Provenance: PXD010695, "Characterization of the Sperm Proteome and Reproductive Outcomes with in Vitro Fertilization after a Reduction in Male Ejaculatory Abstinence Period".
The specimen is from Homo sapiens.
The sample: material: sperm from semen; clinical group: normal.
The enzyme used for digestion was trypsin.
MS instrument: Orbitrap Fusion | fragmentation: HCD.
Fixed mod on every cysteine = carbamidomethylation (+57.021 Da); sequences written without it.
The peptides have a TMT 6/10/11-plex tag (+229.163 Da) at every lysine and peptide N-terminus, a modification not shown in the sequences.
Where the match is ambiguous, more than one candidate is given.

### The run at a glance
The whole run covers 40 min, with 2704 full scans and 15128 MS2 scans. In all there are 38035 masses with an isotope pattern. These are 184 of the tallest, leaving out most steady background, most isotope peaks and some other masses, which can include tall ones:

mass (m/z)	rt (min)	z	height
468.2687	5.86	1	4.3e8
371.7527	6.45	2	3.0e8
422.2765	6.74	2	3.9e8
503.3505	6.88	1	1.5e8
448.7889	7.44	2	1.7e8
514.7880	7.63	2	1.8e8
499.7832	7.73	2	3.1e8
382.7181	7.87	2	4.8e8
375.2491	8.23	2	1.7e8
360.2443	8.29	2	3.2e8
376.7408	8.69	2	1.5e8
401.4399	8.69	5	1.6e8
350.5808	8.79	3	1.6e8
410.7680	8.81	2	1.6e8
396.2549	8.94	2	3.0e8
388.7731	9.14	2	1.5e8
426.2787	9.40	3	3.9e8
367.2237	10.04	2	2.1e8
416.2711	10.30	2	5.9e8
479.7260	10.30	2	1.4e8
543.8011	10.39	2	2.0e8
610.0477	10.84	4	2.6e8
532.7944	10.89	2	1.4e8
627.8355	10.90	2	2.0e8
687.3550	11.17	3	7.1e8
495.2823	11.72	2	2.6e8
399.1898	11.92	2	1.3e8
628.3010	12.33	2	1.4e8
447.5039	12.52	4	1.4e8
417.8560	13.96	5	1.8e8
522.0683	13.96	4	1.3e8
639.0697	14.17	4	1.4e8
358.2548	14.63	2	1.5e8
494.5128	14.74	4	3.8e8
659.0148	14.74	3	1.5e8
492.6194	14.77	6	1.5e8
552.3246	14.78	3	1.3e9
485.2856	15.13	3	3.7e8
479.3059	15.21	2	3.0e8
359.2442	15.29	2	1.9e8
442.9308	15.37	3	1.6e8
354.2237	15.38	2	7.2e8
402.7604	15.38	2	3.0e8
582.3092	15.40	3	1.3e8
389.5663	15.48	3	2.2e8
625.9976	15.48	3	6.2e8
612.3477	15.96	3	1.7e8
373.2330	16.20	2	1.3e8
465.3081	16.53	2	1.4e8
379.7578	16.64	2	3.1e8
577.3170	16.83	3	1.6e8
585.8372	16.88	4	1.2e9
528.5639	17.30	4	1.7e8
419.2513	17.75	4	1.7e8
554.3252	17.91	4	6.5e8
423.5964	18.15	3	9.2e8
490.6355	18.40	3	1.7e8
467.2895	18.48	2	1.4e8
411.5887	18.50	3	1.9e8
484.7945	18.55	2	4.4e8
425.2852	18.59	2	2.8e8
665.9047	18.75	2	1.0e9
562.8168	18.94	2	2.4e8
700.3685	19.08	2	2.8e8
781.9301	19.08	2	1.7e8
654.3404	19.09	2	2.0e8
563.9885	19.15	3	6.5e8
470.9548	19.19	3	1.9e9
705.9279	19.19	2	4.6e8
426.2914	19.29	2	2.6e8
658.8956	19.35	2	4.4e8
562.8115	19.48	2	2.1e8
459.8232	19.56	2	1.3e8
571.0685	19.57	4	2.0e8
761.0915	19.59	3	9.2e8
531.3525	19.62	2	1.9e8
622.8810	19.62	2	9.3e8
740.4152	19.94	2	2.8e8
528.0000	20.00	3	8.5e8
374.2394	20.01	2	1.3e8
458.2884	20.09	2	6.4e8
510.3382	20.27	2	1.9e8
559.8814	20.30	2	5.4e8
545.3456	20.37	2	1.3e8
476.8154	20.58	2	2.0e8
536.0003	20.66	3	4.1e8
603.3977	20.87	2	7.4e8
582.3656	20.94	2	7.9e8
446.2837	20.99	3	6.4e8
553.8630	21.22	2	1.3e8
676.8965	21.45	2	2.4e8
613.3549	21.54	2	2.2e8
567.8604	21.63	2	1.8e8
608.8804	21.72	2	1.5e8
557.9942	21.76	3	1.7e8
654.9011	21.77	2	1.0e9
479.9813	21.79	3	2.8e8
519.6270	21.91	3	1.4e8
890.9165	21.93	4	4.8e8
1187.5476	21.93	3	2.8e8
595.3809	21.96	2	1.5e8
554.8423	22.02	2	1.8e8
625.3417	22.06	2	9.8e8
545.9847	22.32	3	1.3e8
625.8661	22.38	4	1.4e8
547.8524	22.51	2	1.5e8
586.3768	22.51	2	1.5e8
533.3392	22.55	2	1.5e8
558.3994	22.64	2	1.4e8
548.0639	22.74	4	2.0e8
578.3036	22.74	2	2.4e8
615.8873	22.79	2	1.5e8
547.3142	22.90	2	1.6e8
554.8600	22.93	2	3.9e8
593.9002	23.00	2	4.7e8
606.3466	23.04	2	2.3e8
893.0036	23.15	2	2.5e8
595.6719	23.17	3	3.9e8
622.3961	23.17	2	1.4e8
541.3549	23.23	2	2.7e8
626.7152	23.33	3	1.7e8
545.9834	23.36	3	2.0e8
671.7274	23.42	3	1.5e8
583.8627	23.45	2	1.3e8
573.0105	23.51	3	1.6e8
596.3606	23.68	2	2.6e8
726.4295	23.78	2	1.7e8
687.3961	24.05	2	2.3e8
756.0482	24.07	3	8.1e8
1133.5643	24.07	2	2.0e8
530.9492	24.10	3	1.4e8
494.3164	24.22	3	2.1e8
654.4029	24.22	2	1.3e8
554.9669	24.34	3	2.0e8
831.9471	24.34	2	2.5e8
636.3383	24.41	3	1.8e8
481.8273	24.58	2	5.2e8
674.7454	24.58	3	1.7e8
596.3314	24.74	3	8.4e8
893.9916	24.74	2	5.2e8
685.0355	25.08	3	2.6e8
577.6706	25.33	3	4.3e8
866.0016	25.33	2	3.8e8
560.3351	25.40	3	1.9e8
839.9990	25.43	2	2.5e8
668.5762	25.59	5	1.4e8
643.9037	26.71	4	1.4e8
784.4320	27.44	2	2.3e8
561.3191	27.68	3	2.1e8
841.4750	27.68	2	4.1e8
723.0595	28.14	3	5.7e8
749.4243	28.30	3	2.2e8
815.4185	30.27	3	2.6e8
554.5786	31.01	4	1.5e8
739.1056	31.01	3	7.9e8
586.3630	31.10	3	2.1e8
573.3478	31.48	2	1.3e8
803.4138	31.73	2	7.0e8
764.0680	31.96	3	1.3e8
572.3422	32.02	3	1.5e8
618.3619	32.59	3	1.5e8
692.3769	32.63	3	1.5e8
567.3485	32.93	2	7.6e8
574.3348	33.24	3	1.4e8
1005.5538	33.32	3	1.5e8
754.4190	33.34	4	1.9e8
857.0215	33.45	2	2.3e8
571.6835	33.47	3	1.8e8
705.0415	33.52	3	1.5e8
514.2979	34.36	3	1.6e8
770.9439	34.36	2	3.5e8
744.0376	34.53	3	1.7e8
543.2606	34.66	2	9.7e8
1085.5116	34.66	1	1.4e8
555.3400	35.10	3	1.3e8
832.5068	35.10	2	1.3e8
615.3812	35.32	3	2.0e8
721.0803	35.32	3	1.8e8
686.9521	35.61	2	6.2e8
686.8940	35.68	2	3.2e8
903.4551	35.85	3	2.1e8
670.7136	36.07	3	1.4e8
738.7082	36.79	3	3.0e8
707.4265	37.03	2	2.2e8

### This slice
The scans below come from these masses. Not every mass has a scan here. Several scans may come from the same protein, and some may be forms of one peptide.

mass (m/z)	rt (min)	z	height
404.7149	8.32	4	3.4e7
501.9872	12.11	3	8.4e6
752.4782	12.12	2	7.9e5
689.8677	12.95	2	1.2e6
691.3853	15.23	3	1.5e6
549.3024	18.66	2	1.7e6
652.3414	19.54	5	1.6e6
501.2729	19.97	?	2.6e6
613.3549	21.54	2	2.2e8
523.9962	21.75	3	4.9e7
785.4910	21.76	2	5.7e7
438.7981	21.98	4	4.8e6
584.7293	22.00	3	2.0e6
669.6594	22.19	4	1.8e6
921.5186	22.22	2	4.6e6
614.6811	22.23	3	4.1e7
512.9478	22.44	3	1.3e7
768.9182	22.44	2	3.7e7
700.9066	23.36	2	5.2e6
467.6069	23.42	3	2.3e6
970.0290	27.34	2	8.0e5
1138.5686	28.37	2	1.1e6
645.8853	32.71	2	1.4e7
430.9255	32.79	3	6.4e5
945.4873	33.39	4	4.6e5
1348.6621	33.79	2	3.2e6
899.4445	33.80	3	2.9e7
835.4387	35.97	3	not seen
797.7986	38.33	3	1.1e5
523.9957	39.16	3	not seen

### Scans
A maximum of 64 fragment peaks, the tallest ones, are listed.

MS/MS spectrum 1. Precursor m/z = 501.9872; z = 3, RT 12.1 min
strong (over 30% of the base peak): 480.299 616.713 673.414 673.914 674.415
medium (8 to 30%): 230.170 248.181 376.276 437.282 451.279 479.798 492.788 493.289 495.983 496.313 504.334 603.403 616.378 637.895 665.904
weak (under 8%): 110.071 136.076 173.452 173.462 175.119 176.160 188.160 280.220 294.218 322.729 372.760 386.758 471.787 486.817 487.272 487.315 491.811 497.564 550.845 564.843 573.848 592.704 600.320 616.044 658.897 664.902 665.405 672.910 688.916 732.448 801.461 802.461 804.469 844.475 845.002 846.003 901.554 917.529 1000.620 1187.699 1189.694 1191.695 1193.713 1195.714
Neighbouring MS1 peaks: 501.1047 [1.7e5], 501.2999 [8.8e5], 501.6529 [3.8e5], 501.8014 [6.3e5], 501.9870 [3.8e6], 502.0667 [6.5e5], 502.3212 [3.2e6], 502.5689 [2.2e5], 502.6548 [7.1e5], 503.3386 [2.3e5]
Putative IDs: {"KGQEVQK": "99%"}
Peaks accounted for:
* 376.28 = y(1) +K
* 504.33 = y(2) +Q
* 603.40 = y(3) +V
* 732.45 = y(4) +E
* 917.53 = y(6) +GQ
* 294.22 = b(1)++ +K
* 322.73 = b(2)++ +G
* 386.76 = b(3)++ +Q
* 901.55 = b(4) +E
* 451.28 = b(4)++
* 1000.62 = b(5) +V
* 564.84 = b(6)++ +Q
* 491.81 = b(5)-H2O++
* 495.98 = precursor-H2O+++
* 496.31 = precursor-NH3+++
* 230.17 = whole tag

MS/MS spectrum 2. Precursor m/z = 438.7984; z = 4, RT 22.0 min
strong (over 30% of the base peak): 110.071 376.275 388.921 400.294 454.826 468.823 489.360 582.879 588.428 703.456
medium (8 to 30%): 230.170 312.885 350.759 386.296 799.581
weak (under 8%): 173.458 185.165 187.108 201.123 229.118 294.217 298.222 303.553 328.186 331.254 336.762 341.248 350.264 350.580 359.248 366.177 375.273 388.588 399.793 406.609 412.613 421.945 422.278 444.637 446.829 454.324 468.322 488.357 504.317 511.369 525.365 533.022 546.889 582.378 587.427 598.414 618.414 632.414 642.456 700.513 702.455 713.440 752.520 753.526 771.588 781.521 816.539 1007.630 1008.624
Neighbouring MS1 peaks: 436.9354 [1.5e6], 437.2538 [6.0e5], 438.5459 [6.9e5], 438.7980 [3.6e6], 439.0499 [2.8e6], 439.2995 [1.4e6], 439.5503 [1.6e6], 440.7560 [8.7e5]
Putative IDs: {"KLVHIDVIK": "99%"}
Peaks accounted for:
* 376.28 = y(1) +K
* 489.36 = y(2) +I
* 588.43 = y(3) +V
* 703.46 = y(4) +D
* 816.54 = y(5) +I
* 587.43 = b(1) +K
* 294.22 = b(1)++
* 700.51 = b(2) +L
* 350.76 = b(2)++
* 799.58 = b(3) +V
* 400.29 = b(3)++
* 468.82 = b(4)++ +H
* 312.89 = b(4)+++
* 525.37 = b(5)++ +I
* 350.58 = b(5)+++
* 582.88 = b(6)++ +D
* 388.92 = b(6)+++
* 632.41 = b(7)++ +V
* 421.95 = b(7)+++
* 359.25 = y(1)-NH3
* 771.59 = a(3)
* 201.12 = int ID-CO
* 229.12 = int ID
* 328.19 = int IDV
* 366.18 = int HID
* 110.07 = immonium H
* 230.17 = whole tag
* 422.28 = b(7)+++ M+1

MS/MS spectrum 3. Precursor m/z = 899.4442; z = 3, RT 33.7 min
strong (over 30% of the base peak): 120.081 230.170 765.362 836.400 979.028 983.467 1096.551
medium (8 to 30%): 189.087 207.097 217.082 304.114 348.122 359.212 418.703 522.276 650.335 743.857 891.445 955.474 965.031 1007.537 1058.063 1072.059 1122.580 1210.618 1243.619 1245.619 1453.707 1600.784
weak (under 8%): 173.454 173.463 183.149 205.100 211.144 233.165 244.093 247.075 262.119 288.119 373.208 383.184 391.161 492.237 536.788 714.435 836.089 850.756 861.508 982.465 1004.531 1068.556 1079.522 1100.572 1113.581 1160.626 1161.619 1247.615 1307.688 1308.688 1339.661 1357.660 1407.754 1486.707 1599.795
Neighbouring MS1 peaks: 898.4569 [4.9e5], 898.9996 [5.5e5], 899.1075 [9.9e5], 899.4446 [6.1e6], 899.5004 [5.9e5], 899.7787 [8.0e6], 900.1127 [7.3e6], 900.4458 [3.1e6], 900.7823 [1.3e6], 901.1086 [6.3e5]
Putative IDs: {"EYQDAFLFNELKGETMDTS": "99%"}
Peaks accounted for:
* 207.10 = y(2) +TS
* 1210.62 = y(9)
* 1339.66 = y(10) +E
* 1453.71 = y(11) +N
* 1600.78 = y(12) +F
* 359.21 = b(1) +E
* 522.28 = b(2) +Y
* 650.34 = b(3) +Q
* 765.36 = b(4) +D
* 836.40 = b(5) +A
* 983.47 = b(6) +F
* 1096.55 = b(7) +L
* 1243.62 = b(8) +F
* 1357.66 = b(9) +N
* 1486.71 = b(10) +E
* 1599.80 = b(11) +L
* 979.03 = b(12)++ +K
* 1007.54 = b(13)++ +G
* 1072.06 = b(14)++ +E
* 1122.58 = b(15)++ +T
* 1245.62 = b(17)++ +MD
* 189.09 = y(2)-H2O
* 304.11 = y(3)-H2O
* 1079.52 = b(7)-NH3
* 1113.58 = b(15)-H2O++
* 955.47 = a(6)
* 1068.56 = a(7)
* 217.08 = int DT
* 244.09 = int QD
* 247.08 = int MD
* 262.12 = int FN
* 288.12 = int GET
* 348.12 = int TMD
* 391.16 = int FNE
* 714.44 = int NELK
* 120.08 = immonium F
* 230.17 = whole tag

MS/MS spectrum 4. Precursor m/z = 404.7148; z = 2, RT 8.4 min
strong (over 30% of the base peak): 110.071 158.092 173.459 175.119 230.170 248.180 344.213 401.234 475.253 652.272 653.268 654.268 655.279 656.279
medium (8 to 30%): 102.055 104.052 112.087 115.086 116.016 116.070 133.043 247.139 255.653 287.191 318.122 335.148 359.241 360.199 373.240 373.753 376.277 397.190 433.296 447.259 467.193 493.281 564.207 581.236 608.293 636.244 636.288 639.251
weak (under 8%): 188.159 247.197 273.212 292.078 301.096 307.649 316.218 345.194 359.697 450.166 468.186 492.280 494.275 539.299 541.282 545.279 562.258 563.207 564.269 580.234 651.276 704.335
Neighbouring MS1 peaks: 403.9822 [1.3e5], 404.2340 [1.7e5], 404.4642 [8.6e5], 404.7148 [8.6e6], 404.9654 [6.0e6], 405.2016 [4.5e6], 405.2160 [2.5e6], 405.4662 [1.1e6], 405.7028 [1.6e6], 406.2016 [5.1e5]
Putative IDs: no reliable match

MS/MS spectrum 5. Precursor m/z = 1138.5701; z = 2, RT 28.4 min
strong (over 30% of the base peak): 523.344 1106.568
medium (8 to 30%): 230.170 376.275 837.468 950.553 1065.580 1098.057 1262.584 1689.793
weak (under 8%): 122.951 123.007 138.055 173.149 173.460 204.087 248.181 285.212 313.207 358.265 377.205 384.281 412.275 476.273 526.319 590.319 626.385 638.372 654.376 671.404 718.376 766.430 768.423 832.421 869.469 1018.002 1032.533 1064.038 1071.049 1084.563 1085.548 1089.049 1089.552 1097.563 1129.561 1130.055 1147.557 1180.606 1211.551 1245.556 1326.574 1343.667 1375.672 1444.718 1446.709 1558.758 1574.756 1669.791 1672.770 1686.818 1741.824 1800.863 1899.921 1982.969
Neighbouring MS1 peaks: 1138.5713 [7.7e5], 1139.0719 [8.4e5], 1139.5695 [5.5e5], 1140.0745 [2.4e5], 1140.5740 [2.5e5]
Putative IDs: {"M(+15.99)VNQNTYDDIAQDFK": "99%"}
Peaks accounted for:
* 376.28 = y(1) +K
* 523.34 = y(2) +F
* 638.37 = y(3) +D
* 766.43 = y(4) +Q
* 837.47 = y(5) +A
* 950.55 = y(6) +I
* 1065.58 = y(7) +D
* 1180.61 = y(8) +D
* 1343.67 = y(9) +Y
* 1444.72 = y(10) +T
* 1558.76 = y(11) +N
* 1686.82 = y(12) +Q
* 1800.86 = y(13) +N
* 1899.92 = y(14) +V
* 377.21 = b(1) +M(+15.99)
* 476.27 = b(2) +V
* 590.32 = b(3) +N
* 718.38 = b(4) +Q
* 832.42 = b(5) +N
* 1211.55 = b(8) +TYD
* 1326.57 = b(9) +D
* 358.27 = y(1)-H2O
* 1669.79 = y(12)-NH3
* 412.28 = b(2)-CH4SO
* 526.32 = b(3)-CH4SO
* 654.38 = b(4)-CH4SO
* 768.42 = b(5)-CH4SO
* 869.47 = b(6)-CH4SO
* 1032.53 = b(7)-CH4SO
* 1147.56 = b(8)-CH4SO
* 1262.58 = b(9)-CH4SO
* 1375.67 = b(10)-CH4SO
* 1446.71 = b(11)-CH4SO
* 1574.76 = b(12)-CH4SO
* 1689.79 = b(13)-CH4SO
* 1106.57 = precursor-CH4SO++
* 1129.56 = precursor-H2O++
* 1130.06 = precursor-NH3++
* 230.17 = whole tag

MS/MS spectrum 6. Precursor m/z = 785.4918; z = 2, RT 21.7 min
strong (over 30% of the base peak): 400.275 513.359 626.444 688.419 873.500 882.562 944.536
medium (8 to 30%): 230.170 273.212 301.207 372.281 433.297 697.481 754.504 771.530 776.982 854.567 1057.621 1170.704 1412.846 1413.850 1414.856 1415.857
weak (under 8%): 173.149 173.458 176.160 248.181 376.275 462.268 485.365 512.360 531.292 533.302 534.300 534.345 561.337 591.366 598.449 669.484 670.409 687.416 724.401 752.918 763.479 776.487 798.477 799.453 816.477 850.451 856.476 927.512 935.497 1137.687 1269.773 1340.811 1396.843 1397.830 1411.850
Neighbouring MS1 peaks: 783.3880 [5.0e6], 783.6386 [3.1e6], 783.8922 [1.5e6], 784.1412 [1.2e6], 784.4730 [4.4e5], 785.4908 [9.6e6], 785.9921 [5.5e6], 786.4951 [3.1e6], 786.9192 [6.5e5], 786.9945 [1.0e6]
Putative IDs: {"AVLIAGQPGTGK": "99%"}
Peaks accounted for:
* 376.28 = y(1) +K
* 433.30 = y(2) +G
* 534.35 = y(3) +T
* 591.37 = y(4) +G
* 688.42 = y(5) +P
* 816.48 = y(6) +Q
* 873.50 = y(7) +G
* 944.54 = y(8) +A
* 1057.62 = y(9) +I
* 1170.70 = y(10) +L
* 1269.77 = y(11) +V
* 301.21 = b(1) +A
* 400.28 = b(2) +V
* 513.36 = b(3) +L
* 626.44 = b(4) +I
* 697.48 = b(5) +A
* 754.50 = b(6) +G
* 882.56 = b(7) +Q
* 1137.69 = b(10) +PGT
* 670.41 = y(5)-H2O
* 799.45 = y(6)-NH3
* 856.48 = y(7)-NH3
* 927.51 = y(8)-NH3
* 273.21 = a(1)
* 372.28 = a(2)
* 485.37 = a(3)
* 598.45 = a(4)
* 669.48 = a(5)
* 854.57 = a(7)
* 776.49 = precursor-H2O++
* 776.98 = precursor-NH3++
* 230.17 = whole tag

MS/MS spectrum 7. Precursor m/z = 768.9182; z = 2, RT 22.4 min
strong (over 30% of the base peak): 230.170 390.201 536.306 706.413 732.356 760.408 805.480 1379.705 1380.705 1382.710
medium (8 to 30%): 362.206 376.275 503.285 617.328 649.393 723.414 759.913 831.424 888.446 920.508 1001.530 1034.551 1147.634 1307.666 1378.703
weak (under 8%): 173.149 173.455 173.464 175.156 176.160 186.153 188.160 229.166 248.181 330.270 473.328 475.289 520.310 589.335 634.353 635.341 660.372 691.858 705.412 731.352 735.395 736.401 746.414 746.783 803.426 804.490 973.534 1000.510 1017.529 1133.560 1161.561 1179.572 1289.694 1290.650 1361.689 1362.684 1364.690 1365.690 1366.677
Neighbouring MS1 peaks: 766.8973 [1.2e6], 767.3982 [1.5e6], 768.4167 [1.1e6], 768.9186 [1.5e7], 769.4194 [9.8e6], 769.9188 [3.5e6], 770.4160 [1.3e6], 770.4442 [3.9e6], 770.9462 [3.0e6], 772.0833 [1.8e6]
Putative IDs: {"CLNDVGICK": "99%"}
Peaks accounted for:
* 376.28 = y(1) +K
* 536.31 = y(2) +C
* 649.39 = y(3) +I
* 706.41 = y(4) +G
* 805.48 = y(5) +V
* 920.51 = y(6) +D
* 1034.55 = y(7) +N
* 1147.63 = y(8) +L
* 390.20 = b(1) +C
* 503.29 = b(2) +L
* 617.33 = b(3) +N
* 732.36 = b(4) +D
* 831.42 = b(5) +V
* 888.45 = b(6) +G
* 1001.53 = b(7) +I
* 1161.56 = b(8) +C
* 1017.53 = y(7)-NH3
* 362.21 = a(1)
* 475.29 = a(2)
* 589.34 = a(3)
* 803.43 = a(5)
* 973.53 = a(7)
* 1133.56 = a(8)
* 759.91 = precursor-H2O++
* 760.41 = precursor-NH3++
* 230.17 = whole tag

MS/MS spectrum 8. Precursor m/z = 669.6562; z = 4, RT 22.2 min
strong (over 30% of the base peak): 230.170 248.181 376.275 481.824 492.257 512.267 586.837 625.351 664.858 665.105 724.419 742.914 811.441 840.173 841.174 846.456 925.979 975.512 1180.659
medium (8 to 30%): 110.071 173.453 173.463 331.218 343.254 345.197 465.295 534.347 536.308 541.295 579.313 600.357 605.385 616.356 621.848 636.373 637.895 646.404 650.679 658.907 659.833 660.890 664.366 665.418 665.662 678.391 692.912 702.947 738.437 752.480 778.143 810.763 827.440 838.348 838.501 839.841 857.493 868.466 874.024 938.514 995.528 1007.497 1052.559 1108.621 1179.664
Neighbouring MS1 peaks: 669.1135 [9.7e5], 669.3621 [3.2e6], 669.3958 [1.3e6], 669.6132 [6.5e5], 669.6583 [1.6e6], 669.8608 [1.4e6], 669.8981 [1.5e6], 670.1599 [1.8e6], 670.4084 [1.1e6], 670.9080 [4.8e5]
Putative IDs: {"DKVQAGDVITIDKATGK": "99%"}
Peaks accounted for:
* 376.28 = y(1) +K
* 534.35 = y(3) +TG
* 605.39 = y(4) +A
* 481.82 = y(5)++ +K
* 646.40 = y(8)++ +TID
* 702.95 = y(9)++ +I
* 752.48 = y(10)++ +V
* 838.50 = y(12)++ +GD
* 874.02 = y(13)++ +A
* 345.20 = b(1) +D
* 465.30 = b(4)++ +KVQ
* 586.84 = b(7)++ +AGD
* 636.37 = b(8)++ +V
* 692.91 = b(9)++ +I
* 857.49 = b(12)++ +TID
* 637.90 = y(8)-NH3++
* 230.17 = whole tag

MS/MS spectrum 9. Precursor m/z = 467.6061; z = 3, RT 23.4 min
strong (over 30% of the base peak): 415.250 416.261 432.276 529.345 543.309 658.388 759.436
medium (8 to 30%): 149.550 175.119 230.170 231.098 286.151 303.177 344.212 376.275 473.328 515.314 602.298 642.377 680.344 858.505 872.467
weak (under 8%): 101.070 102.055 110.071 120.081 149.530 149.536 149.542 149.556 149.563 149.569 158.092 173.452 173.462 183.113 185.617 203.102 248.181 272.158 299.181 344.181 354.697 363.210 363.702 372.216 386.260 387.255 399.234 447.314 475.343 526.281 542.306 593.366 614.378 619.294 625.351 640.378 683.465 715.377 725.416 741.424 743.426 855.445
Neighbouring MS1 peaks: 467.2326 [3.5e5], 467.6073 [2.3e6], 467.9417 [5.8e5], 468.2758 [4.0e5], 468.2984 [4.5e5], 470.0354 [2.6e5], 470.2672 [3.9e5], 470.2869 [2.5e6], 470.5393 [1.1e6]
Putative IDs: {"NAQVTELLQR": "99%"}
Peaks accounted for:
* 175.12 = y(1) +R
* 303.18 = y(2) +Q
* 416.26 = y(3) +L
* 529.35 = y(4) +L
* 658.39 = y(5) +E
* 759.44 = y(6) +T
* 858.51 = y(7) +V
* 344.21 = b(1) +N
* 415.25 = b(2) +A
* 543.31 = b(3) +Q
* 642.38 = b(4) +V
* 743.43 = b(5) +T
* 872.47 = b(6) +E
* 158.09 = y(1)-NH3
* 286.15 = y(2)-NH3
* 399.23 = y(3)-NH3
* 640.38 = y(5)-H2O
* 741.42 = y(6)-H2O
* 526.28 = b(3)-NH3
* 625.35 = b(4)-NH3
* 725.42 = b(5)-H2O
* 855.45 = b(6)-NH3
* 387.26 = a(2)
* 515.31 = a(3)
* 614.38 = a(4)
* 203.10 = int TE-CO
* 231.10 = int TE
* 344.18 = int TEL
* 101.07 = immonium Q
* 102.06 = immonium E
* 230.17 = whole tag

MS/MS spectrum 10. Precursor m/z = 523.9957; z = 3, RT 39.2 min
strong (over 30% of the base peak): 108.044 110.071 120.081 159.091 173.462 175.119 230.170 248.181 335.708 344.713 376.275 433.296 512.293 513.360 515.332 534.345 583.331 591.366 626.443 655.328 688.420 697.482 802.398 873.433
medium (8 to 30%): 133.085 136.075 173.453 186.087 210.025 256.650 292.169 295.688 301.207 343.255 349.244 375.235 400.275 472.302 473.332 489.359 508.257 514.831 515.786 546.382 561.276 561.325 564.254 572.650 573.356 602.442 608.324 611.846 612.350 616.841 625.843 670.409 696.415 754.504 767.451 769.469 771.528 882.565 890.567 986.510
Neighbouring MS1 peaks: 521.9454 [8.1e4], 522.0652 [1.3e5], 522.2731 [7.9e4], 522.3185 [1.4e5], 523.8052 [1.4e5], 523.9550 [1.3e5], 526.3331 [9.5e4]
The same neutral mass as scan 6, in a different charge state, but 17 min later. The peaks in common include that scan's b(5), b(6), b(7), y(1), y(2), y(3), y(4) and y(5).
Putative IDs: {"AVLIAGQPGTGK": "99%"}
Peaks accounted for:
* 376.28 = y(1) +K
* 433.30 = y(2) +G
* 534.35 = y(3) +T
* 591.37 = y(4) +G
* 688.42 = y(5) +P
* 344.71 = y(5)++
* 301.21 = b(1) +A
* 400.28 = b(2) +V
* 513.36 = b(3) +L
* 626.44 = b(4) +I
* 697.48 = b(5) +A
* 754.50 = b(6) +G
* 882.57 = b(7) +Q
* 573.36 = y(4)-H2O
* 670.41 = y(5)-H2O
* 335.71 = y(5)-H2O++
* 230.17 = whole tag

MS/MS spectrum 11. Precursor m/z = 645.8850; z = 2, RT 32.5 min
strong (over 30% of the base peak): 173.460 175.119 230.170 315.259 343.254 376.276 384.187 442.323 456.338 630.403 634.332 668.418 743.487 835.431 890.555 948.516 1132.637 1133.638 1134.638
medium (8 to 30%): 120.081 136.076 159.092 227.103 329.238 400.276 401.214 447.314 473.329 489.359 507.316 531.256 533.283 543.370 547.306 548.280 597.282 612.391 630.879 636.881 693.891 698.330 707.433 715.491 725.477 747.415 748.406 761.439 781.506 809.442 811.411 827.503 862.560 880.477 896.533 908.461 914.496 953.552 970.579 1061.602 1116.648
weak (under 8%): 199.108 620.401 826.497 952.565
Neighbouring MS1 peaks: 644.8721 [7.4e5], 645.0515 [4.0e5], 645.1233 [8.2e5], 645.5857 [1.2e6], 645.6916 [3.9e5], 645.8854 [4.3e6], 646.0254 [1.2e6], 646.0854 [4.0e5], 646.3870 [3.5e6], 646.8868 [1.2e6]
Putative IDs: {"ILSSIFPER": "99%"}
Peaks accounted for:
* 175.12 = y(1) +R
* 401.21 = y(3) +PE
* 548.28 = y(4) +F
* 748.41 = y(6) +SI
* 835.43 = y(7) +S
* 948.52 = y(8) +L
* 343.25 = b(1) +I
* 456.34 = b(2) +L
* 543.37 = b(3) +S
* 630.40 = b(4) +S
* 743.49 = b(5) +I
* 890.56 = b(6) +F
* 1116.65 = b(8) +PE
* 384.19 = y(3)-NH3
* 531.26 = y(4)-NH3
* 612.39 = b(4)-H2O
* 725.48 = b(5)-H2O
* 315.26 = a(1)
* 715.49 = a(5)
* 862.56 = a(6)
* 636.88 = precursor-H2O++
* 199.11 = int PE-CO
* 227.10 = int PE
* 120.08 = immonium F
* 230.17 = whole tag

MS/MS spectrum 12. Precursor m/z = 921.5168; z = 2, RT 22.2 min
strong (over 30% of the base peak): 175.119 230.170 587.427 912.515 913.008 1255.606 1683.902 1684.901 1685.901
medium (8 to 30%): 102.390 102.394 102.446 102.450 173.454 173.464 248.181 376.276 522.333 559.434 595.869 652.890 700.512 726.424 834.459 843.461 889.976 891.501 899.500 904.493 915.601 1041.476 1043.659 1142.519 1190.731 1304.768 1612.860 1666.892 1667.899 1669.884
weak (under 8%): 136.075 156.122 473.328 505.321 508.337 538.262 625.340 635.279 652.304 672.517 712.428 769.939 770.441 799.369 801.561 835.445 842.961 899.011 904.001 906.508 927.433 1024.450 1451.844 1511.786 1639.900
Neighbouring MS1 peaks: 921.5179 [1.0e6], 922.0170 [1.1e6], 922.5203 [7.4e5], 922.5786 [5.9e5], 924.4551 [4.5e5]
Putative IDs: {"KLTNQFNFSER": "99%"}
Peaks accounted for:
* 175.12 = y(1) +R
* 538.26 = y(4) +FSE
* 652.30 = y(5) +N
* 799.37 = y(6) +F
* 927.43 = y(7) +Q
* 1041.48 = y(8) +N
* 1142.52 = y(9) +T
* 1255.61 = y(10) +L
* 587.43 = b(1) +K
* 700.51 = b(2) +L
* 801.56 = b(3) +T
* 915.60 = b(4) +N
* 1043.66 = b(5) +Q
* 522.33 = b(5)++
* 1190.73 = b(6) +F
* 595.87 = b(6)++
* 1304.77 = b(7) +N
* 652.89 = b(7)++
* 1451.84 = b(8) +F
* 726.42 = b(8)++
* 769.94 = b(9)++ +S
* 1667.90 = b(10) +E
* 834.46 = b(10)++
* 635.28 = y(5)-NH3
* 1024.45 = y(8)-NH3
* 559.43 = a(1)
* 672.52 = a(2)
* 912.52 = precursor-H2O++
* 913.01 = precursor-NH3++
* 230.17 = whole tag
* 770.44 = b(9)++ M+1

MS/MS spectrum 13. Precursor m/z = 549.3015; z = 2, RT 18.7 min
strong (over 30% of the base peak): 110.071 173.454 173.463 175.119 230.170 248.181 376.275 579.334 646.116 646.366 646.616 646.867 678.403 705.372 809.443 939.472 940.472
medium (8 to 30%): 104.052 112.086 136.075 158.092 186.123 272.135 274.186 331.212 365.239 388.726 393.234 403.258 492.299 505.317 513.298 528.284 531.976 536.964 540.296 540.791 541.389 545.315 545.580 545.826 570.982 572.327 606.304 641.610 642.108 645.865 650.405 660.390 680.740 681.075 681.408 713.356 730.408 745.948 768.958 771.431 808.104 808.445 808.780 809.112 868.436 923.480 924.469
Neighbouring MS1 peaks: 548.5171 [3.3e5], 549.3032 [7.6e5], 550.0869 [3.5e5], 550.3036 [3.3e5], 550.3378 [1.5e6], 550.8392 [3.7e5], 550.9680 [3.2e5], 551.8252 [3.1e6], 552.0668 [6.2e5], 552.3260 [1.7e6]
Putative IDs: {"YVSVMNR": "98%"}
Peaks accounted for:
* 175.12 = y(1) +R
* 606.30 = y(5)
* 705.37 = y(6) +V
* 393.23 = b(1) +Y
* 492.30 = b(2) +V
* 579.33 = b(3) +S
* 678.40 = b(4) +V
* 809.44 = b(5) +M
* 923.48 = b(6) +N
* 158.09 = y(1)-NH3
* 272.14 = y(2)-NH3
* 660.39 = b(4)-H2O
* 365.24 = a(1)
* 650.41 = a(4)
* 540.30 = precursor-H2O++
* 540.79 = precursor-NH3++
* 104.05 = immonium M
* 112.09 = immonium R-NH3
* 136.08 = immonium Y
* 230.17 = whole tag

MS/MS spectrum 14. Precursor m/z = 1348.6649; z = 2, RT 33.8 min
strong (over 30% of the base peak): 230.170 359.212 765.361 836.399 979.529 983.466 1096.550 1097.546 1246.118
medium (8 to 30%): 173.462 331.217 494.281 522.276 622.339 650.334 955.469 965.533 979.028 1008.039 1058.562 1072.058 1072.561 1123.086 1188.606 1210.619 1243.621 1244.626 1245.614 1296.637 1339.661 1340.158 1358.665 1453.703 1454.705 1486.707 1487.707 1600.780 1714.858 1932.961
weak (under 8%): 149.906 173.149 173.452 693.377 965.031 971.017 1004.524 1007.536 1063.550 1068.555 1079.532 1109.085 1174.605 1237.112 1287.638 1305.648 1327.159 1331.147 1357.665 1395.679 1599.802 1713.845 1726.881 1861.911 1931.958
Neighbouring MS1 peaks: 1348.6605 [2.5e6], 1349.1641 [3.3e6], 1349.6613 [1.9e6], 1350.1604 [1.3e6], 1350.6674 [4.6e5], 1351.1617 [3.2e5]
Same neutral mass as scan 3, at another charge and at about the same time. Shared peaks include scan 3's b(12)++, b(13)++, b(14)++, b(17)++, y(9), y(10), y(11) and y(12).
Putative IDs: {"EYQDAFLFNELKGETMDTS": "99%"}
Peaks accounted for:
* 1210.62 = y(9)
* 1339.66 = y(10) +E
* 1453.70 = y(11) +N
* 1600.78 = y(12) +F
* 1713.85 = y(13) +L
* 1931.96 = y(15) +AF
* 359.21 = b(1) +E
* 522.28 = b(2) +Y
* 650.33 = b(3) +Q
* 765.36 = b(4) +D
* 836.40 = b(5) +A
* 983.47 = b(6) +F
* 1096.55 = b(7) +L
* 1243.62 = b(8) +F
* 1357.67 = b(9) +N
* 1486.71 = b(10) +E
* 1599.80 = b(11) +L
* 979.03 = b(12)++ +K
* 1007.54 = b(13)++ +G
* 1072.06 = b(14)++ +E
* 1245.61 = b(17)++ +TMD
* 1079.53 = b(7)-NH3
* 1063.55 = b(14)-NH3++
* 1237.11 = b(17)-NH3++
* 1287.64 = b(18)-NH3++
* 331.22 = a(1)
* 494.28 = a(2)
* 622.34 = a(3)
* 955.47 = a(6)
* 1068.56 = a(7)
* 1340.16 = precursor-NH3++
* 230.17 = whole tag
* 1008.04 = b(13)++ M+1
* 1072.56 = b(14)++ M+1
* 1097.55 = b(7) M+1
* 1244.63 = b(8) M+1
* 1358.67 = b(9) M+1
* 1454.71 = y(11) M+1
* 1487.71 = b(10) M+1
* 1714.86 = y(13) M+1

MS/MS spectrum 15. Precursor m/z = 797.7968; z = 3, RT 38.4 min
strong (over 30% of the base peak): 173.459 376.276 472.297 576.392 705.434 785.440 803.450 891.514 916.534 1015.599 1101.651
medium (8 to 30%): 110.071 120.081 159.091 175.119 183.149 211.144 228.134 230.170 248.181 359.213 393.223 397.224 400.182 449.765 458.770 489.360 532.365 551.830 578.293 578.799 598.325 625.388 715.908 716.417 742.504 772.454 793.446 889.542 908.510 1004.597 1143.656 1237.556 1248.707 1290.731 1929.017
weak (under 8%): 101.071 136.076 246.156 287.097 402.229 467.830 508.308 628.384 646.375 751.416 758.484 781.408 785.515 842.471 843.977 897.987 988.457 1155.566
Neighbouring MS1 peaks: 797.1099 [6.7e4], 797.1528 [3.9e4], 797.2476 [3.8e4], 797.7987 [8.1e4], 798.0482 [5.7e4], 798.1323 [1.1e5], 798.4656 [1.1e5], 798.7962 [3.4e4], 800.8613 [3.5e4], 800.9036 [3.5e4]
Putative IDs: {"EIPFSLVQFPLWESLK": "99%"}
Peaks accounted for:
* 376.28 = y(1) +K
* 489.36 = y(2) +L
* 576.39 = y(3) +S
* 705.43 = y(4) +E
* 891.51 = y(5) +W
* 1004.60 = y(6) +L
* 1101.65 = y(7) +P
* 1248.71 = y(8) +F
* 359.21 = b(1) +E
* 472.30 = b(2) +I
* 716.42 = b(4) +PF
* 803.45 = b(5) +S
* 916.53 = b(6) +L
* 1015.60 = b(7) +V
* 1143.66 = b(8) +Q
* 1290.73 = b(9) +F
* 785.44 = b(5)-H2O
* 183.15 = int IP-CO
* 211.14 = int IP
* 228.13 = int VQ
* 397.22 = int PLW
* 101.07 = immonium Q
* 120.08 = immonium F
* 159.09 = immonium W
* 230.17 = whole tag

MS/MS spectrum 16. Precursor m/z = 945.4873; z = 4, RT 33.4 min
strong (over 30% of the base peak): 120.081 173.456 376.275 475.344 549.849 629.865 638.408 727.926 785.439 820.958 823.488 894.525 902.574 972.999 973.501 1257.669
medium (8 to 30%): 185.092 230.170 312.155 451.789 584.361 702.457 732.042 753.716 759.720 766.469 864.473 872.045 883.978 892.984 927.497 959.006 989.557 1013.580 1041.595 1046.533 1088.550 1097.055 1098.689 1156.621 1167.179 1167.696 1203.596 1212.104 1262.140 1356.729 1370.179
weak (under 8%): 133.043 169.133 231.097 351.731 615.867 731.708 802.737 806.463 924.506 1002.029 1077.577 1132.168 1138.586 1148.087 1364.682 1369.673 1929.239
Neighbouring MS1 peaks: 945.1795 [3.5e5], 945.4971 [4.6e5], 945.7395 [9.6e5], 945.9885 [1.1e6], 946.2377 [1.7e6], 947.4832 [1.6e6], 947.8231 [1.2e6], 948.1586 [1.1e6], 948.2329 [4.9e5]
Putative IDs: {"KDSLPVCPVDASGCFTTEVTDFAGQYVK": "99%"}
Peaks accounted for:
* 376.28 = y(1) +K
* 475.34 = y(2) +V
* 638.41 = y(3) +Y
* 766.47 = y(4) +Q
* 823.49 = y(5) +G
* 894.53 = y(6) +A
* 1041.60 = y(7) +F
* 1156.62 = y(8) +D
* 1257.67 = y(9) +T
* 1356.73 = y(10) +V
* 702.46 = b(2) +KD
* 351.73 = b(2)++
* 902.57 = b(4) +SL
* 451.79 = b(4)++
* 1098.69 = b(6) +PV
* 549.85 = b(6)++
* 629.87 = b(7)++ +C
* 727.93 = b(9)++ +PV
* 785.44 = b(10)++ +D
* 820.96 = b(11)++ +A
* 864.47 = b(12)++ +S
* 892.98 = b(13)++ +G
* 973.00 = b(14)++ +C
* 1046.53 = b(15)++ +F
* 1097.06 = b(16)++ +T
* 1212.10 = b(18)++ +TE
* 1369.67 = b(21)++ +VTD
* 806.46 = y(5)-NH3
* 883.98 = b(13)-H2O++
* 1088.55 = b(16)-NH3++
* 1138.59 = b(17)-H2O++
* 1203.60 = b(18)-NH3++
* 231.10 = int TE
* 312.16 = int PVD
* 120.08 = immonium F
* 133.04 = immonium C(cam)
* 230.17 = whole tag
* 973.50 = b(14)++ M+1
* 1370.18 = b(21)++ M+1

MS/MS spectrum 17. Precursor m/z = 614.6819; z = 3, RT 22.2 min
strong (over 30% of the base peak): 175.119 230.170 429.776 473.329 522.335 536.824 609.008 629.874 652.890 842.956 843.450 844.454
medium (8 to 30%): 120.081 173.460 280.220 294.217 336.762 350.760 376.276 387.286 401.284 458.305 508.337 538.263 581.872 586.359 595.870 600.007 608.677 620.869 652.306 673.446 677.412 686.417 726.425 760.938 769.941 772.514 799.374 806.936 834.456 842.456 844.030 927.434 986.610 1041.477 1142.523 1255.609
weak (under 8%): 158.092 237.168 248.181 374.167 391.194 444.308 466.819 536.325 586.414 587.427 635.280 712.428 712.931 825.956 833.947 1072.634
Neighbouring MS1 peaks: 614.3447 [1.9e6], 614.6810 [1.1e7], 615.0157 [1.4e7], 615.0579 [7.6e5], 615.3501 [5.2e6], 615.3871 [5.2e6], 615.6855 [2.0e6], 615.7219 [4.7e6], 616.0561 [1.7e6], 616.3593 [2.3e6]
The same neutral mass as scan 12, at another charge and at about the same time. Shared peaks include scan 12's y(1), y(4), y(5), y(6), y(7), y(8), y(9) and y(10).
Putative IDs: {"KLTNQFNFSER": "99%"}
Peaks accounted for:
* 175.12 = y(1) +R
* 391.19 = y(3) +SE
* 538.26 = y(4) +F
* 652.31 = y(5) +N
* 799.37 = y(6) +F
* 927.43 = y(7) +Q
* 1041.48 = y(8) +N
* 1142.52 = y(9) +T
* 1255.61 = y(10) +L
* 587.43 = b(1) +K
* 294.22 = b(1)++
* 350.76 = b(2)++ +L
* 401.28 = b(3)++ +T
* 458.31 = b(4)++ +N
* 522.34 = b(5)++ +Q
* 595.87 = b(6)++ +F
* 652.89 = b(7)++ +N
* 726.43 = b(8)++ +F
* 769.94 = b(9)++ +S
* 834.46 = b(10)++ +E
* 158.09 = y(1)-NH3
* 374.17 = y(3)-NH3
* 635.28 = y(5)-NH3
* 760.94 = b(9)-H2O++
* 825.96 = b(10)-NH3++
* 608.68 = precursor-H2O+++
* 609.01 = precursor-NH3+++
* 120.08 = immonium F
* 230.17 = whole tag

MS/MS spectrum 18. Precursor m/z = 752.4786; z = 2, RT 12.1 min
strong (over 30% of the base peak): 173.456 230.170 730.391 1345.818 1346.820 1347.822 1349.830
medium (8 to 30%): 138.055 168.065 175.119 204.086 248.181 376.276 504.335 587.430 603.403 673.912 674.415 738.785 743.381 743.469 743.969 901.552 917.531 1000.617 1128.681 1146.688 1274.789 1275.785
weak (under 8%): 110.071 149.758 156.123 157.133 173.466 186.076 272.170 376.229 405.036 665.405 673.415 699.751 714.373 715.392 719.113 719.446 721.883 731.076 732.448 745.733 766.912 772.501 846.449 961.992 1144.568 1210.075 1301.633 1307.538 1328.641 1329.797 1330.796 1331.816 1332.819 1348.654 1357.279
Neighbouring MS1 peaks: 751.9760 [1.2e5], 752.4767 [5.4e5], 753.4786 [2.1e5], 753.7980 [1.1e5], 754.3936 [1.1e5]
Same neutral mass as scan 1, at another charge and at about the same time. Recurring here: that scan's b(4), b(5), y(1), y(2), y(3), y(4) and y(6).
Putative IDs: {"KGQEVQK": "95%"}
Peaks accounted for:
* 376.28 = y(1) +K
* 504.34 = y(2) +Q
* 603.40 = y(3) +V
* 732.45 = y(4) +E
* 917.53 = y(6) +GQ
* 587.43 = b(1) +K
* 901.55 = b(4) +GQE
* 1000.62 = b(5) +V
* 1128.68 = b(6) +Q
* 743.47 = precursor-H2O++
* 743.97 = precursor-NH3++
* 230.17 = whole tag

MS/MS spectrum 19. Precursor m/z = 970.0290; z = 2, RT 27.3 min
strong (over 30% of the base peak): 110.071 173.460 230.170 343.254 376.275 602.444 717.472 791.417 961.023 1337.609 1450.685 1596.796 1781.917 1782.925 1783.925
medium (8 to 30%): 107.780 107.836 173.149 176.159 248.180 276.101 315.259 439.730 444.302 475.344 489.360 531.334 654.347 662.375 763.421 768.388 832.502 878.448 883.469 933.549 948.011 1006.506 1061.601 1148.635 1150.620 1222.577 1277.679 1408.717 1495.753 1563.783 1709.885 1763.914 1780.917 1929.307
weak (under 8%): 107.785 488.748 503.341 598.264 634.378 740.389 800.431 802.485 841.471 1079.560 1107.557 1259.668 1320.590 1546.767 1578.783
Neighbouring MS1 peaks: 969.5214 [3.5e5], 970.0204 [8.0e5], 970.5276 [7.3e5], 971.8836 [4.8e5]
Putative IDs: {"LTSMESQTDDLIK": "99%"}
Peaks accounted for:
* 376.28 = y(1) +K
* 489.36 = y(2) +I
* 602.44 = y(3) +L
* 717.47 = y(4) +D
* 832.50 = y(5) +D
* 933.55 = y(6) +T
* 1061.60 = y(7) +Q
* 1148.64 = y(8) +S
* 1277.68 = y(9) +E
* 1408.72 = y(10) +M
* 1495.75 = y(11) +S
* 1596.80 = y(12) +T
* 343.25 = b(1) +L
* 444.30 = b(2) +T
* 531.33 = b(3) +S
* 662.38 = b(4) +M
* 791.42 = b(5) +E
* 878.45 = b(6) +S
* 1006.51 = b(7) +Q
* 1107.56 = b(8) +T
* 1222.58 = b(9) +D
* 1337.61 = b(10) +D
* 1450.69 = b(11) +L
* 1563.78 = b(12) +I
* 1259.67 = y(9)-H2O
* 1578.78 = y(12)-H2O
* 1320.59 = b(10)-NH3
* 315.26 = a(1)
* 503.34 = a(3)
* 634.38 = a(4)
* 763.42 = a(5)
* 1079.56 = a(8)
* 961.02 = precursor-H2O++
* 230.17 = whole tag

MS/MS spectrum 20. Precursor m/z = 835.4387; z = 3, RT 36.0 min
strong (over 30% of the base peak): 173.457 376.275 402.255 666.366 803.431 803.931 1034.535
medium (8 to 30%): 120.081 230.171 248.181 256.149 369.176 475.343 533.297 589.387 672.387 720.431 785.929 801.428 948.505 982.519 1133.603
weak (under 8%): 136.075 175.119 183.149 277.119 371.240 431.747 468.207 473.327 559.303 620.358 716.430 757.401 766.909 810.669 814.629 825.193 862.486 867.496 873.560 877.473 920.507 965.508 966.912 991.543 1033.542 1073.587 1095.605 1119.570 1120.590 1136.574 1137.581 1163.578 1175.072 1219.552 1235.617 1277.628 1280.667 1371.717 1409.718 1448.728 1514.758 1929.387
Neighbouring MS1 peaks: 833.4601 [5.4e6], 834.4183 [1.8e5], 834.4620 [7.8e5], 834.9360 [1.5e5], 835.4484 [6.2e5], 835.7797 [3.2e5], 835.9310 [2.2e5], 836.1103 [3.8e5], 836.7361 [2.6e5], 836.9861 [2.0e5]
Putative IDs: {"TSFTPVGDVFELN(+0.98)FMNVK": "90%"}
Peaks accounted for:
* 376.28 = y(1) +K
* 475.34 = y(2) +V
* 589.39 = y(3) +N
* 720.43 = y(4) +M
* 867.50 = y(5) +F
* 982.52 = y(6) +N(+0.98)
* 1095.61 = y(7) +L
* 1371.72 = y(9) +FE
* 666.37 = b(4)
* 862.49 = b(6) +PV
* 1034.54 = b(8) +GD
* 1133.60 = b(9) +V
* 1280.67 = b(10) +F
* 1409.72 = b(11) +E
* 369.18 = int PVGD
* 120.08 = immonium F
* 230.17 = whole tag

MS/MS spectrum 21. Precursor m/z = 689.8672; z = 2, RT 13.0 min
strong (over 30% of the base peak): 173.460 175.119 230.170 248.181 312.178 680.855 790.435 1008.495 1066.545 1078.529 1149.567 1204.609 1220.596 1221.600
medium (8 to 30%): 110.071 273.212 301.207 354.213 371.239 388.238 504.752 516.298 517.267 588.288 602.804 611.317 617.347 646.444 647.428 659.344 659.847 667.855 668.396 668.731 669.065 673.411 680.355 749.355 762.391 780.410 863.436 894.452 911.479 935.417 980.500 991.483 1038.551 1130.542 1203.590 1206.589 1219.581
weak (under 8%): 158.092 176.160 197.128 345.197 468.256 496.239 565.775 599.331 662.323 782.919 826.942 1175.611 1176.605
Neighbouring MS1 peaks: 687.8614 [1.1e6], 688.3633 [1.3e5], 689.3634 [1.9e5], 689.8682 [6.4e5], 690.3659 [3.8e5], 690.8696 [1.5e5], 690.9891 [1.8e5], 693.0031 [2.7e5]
Putative IDs: {"ASQTYNNPVR": "99%"}
Peaks accounted for:
* 175.12 = y(1) +R
* 371.24 = y(3) +PV
* 599.33 = y(5) +NN
* 762.39 = y(6) +Y
* 863.44 = y(7) +T
* 1078.53 = y(9) +SQ
* 301.21 = b(1) +A
* 388.24 = b(2) +S
* 516.30 = b(3) +Q
* 617.35 = b(4) +T
* 780.41 = b(5) +Y
* 894.45 = b(6) +N
* 1008.50 = b(7) +N
* 1204.61 = b(9) +PV
* 158.09 = y(1)-NH3
* 354.21 = y(3)-NH3
* 468.26 = y(4)-NH3
* 273.21 = a(1)
* 980.50 = a(7)
* 680.86 = precursor-H2O++
* 230.17 = whole tag

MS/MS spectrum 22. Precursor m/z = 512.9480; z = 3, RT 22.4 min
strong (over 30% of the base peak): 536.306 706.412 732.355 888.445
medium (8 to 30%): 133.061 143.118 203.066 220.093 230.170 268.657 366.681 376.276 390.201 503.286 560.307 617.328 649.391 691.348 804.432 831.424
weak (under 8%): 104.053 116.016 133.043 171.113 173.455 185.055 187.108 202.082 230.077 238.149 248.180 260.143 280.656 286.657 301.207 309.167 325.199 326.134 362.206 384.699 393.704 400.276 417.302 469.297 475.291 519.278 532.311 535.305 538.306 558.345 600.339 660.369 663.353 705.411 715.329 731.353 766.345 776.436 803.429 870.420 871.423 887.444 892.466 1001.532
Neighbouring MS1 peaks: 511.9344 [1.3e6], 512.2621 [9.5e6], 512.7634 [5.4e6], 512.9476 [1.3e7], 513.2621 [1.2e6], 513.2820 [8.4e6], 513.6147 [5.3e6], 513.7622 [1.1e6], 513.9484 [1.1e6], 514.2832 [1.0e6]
The same neutral mass as scan 7, at another charge and at about the same time. Recurring here: that scan's b(4), b(5), b(6), b(7), y(1), y(2), y(3) and y(4).
Putative IDs: {"CLNDVGICK": "99%"}
Peaks accounted for:
* 376.28 = y(1) +K
* 536.31 = y(2) +C
* 268.66 = y(2)++
* 649.39 = y(3) +I
* 325.20 = y(3)++
* 706.41 = y(4) +G
* 390.20 = b(1) +C
* 503.29 = b(2) +L
* 617.33 = b(3) +N
* 732.36 = b(4) +D
* 831.42 = b(5) +V
* 888.45 = b(6) +G
* 1001.53 = b(7) +I
* 519.28 = y(2)-NH3
* 260.14 = y(2)-NH3++
* 715.33 = b(4)-NH3
* 871.42 = b(6)-NH3
* 362.21 = a(1)
* 475.29 = a(2)
* 803.43 = a(5)
* 143.12 = int GI-CO
* 171.11 = int GI
* 202.08 = int ND-CO
* 230.08 = int ND
* 133.04 = immonium C(cam)
* 230.17 = whole tag

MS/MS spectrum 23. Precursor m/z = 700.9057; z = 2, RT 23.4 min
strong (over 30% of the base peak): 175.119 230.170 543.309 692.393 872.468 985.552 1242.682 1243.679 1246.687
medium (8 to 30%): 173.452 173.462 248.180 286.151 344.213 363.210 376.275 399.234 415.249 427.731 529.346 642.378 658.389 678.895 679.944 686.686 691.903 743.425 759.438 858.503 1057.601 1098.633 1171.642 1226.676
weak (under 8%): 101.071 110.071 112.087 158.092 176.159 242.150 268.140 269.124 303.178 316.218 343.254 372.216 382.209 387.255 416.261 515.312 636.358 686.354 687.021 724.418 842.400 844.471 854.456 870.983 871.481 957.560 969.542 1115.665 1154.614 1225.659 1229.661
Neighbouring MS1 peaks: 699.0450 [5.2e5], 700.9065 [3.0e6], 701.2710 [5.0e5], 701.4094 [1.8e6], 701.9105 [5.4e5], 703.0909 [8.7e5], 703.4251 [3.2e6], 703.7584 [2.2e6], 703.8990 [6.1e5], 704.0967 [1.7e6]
The same neutral mass as scan 9, in a different charge state and at about the same time. Recurring here: scan 9's b(6), y(1), y(2), y(3), y(4), y(5), y(6) and y(7).
Putative IDs: {"NAQVTELLQR": "99%"}
Peaks accounted for:
* 175.12 = y(1) +R
* 303.18 = y(2) +Q
* 416.26 = y(3) +L
* 529.35 = y(4) +L
* 658.39 = y(5) +E
* 759.44 = y(6) +T
* 858.50 = y(7) +V
* 1057.60 = y(9) +AQ
* 344.21 = b(1) +N
* 415.25 = b(2) +A
* 543.31 = b(3) +Q
* 642.38 = b(4) +V
* 743.43 = b(5) +T
* 872.47 = b(6) +E
* 985.55 = b(7) +L
* 1098.63 = b(8) +L
* 158.09 = y(1)-NH3
* 286.15 = y(2)-NH3
* 399.23 = y(3)-NH3
* 969.54 = y(8)-NH3
* 854.46 = b(6)-H2O
* 316.22 = a(1)
* 387.26 = a(2)
* 515.31 = a(3)
* 844.47 = a(6)
* 957.56 = a(7)
* 691.90 = precursor-H2O++
* 692.39 = precursor-NH3++
* 242.15 = int LQ
* 101.07 = immonium Q
* 112.09 = immonium R-NH3
* 230.17 = whole tag

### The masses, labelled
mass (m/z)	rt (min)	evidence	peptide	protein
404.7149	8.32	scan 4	unknown	-
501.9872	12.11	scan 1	KGQEVQK	DNAI1
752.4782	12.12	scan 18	KGQEVQK	DNAI1
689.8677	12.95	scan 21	ASQTYNNPVR	DNAI1
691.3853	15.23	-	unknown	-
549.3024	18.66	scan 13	YVSVMNR	SPATC1
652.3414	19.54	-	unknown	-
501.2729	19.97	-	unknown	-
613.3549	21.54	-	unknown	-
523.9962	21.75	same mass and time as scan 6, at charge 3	AVLIAGQPGTGK	RUVBL2
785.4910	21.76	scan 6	AVLIAGQPGTGK	RUVBL2
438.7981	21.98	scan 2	KLVHIDVIK	DNAI1
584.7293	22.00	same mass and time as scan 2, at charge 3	KLVHIDVIK	DNAI1
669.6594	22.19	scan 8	DKVQAGDVITIDKATGK	RUVBL2
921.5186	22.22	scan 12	KLTNQFNFSER	DNAI1
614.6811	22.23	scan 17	KLTNQFNFSER	DNAI1
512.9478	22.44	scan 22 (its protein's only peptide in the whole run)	CLNDVGICK	DEFB126 (rests on one peptide)
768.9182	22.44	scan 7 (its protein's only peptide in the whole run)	CLNDVGICK	DEFB126 (rests on one peptide)
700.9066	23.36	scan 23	NAQVTELLQR	STAT2
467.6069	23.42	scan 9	NAQVTELLQR	STAT2
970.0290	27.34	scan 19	LTSMESQTDDLIK	DNAI1
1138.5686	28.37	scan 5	M(+15.99)VNQNTYDDIAQDFK	DNAI1
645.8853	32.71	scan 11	ILSSIFPER	SPATC1
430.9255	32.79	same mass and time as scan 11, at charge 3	ILSSIFPER	SPATC1
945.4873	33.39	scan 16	KDSLPVCPVDASGCFTTEVTDFAGQYVK	IARS1
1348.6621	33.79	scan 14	EYQDAFLFNELKGETMDTS	RUVBL2
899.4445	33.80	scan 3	EYQDAFLFNELKGETMDTS	RUVBL2
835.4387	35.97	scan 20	TSFTPVGDVFELN(+0.98)FMNVK	RPN2
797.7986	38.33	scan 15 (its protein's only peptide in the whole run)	EIPFSLVQFPLWESLK	SLC25A26 (rests on one peptide)
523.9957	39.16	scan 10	AVLIAGQPGTGK	RUVBL2

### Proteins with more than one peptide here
- Scans 1, 2, 5, 12, 17, 18, 19 and 21: 6 peptides of Dynein axonemal intermediate chain 1 (DNAI1, Q9UI46). These scans cover residues 187-207, 266-278, 289-303, 469-477 and 670-676 of its 699 residues.
- Scans 3, 6, 8, 10 and 14: 3 peptides of RuvB-like 2 (RUVBL2, Q9Y230). These scans cover residues 72-83, 185-201 and 445-463 of its 463 residues.
- Scans 11 and 13: 2 peptides of Speriolin (SPATC1, Q76KD6). These scans cover residues 457-465 and 504-510 of its 591 residues.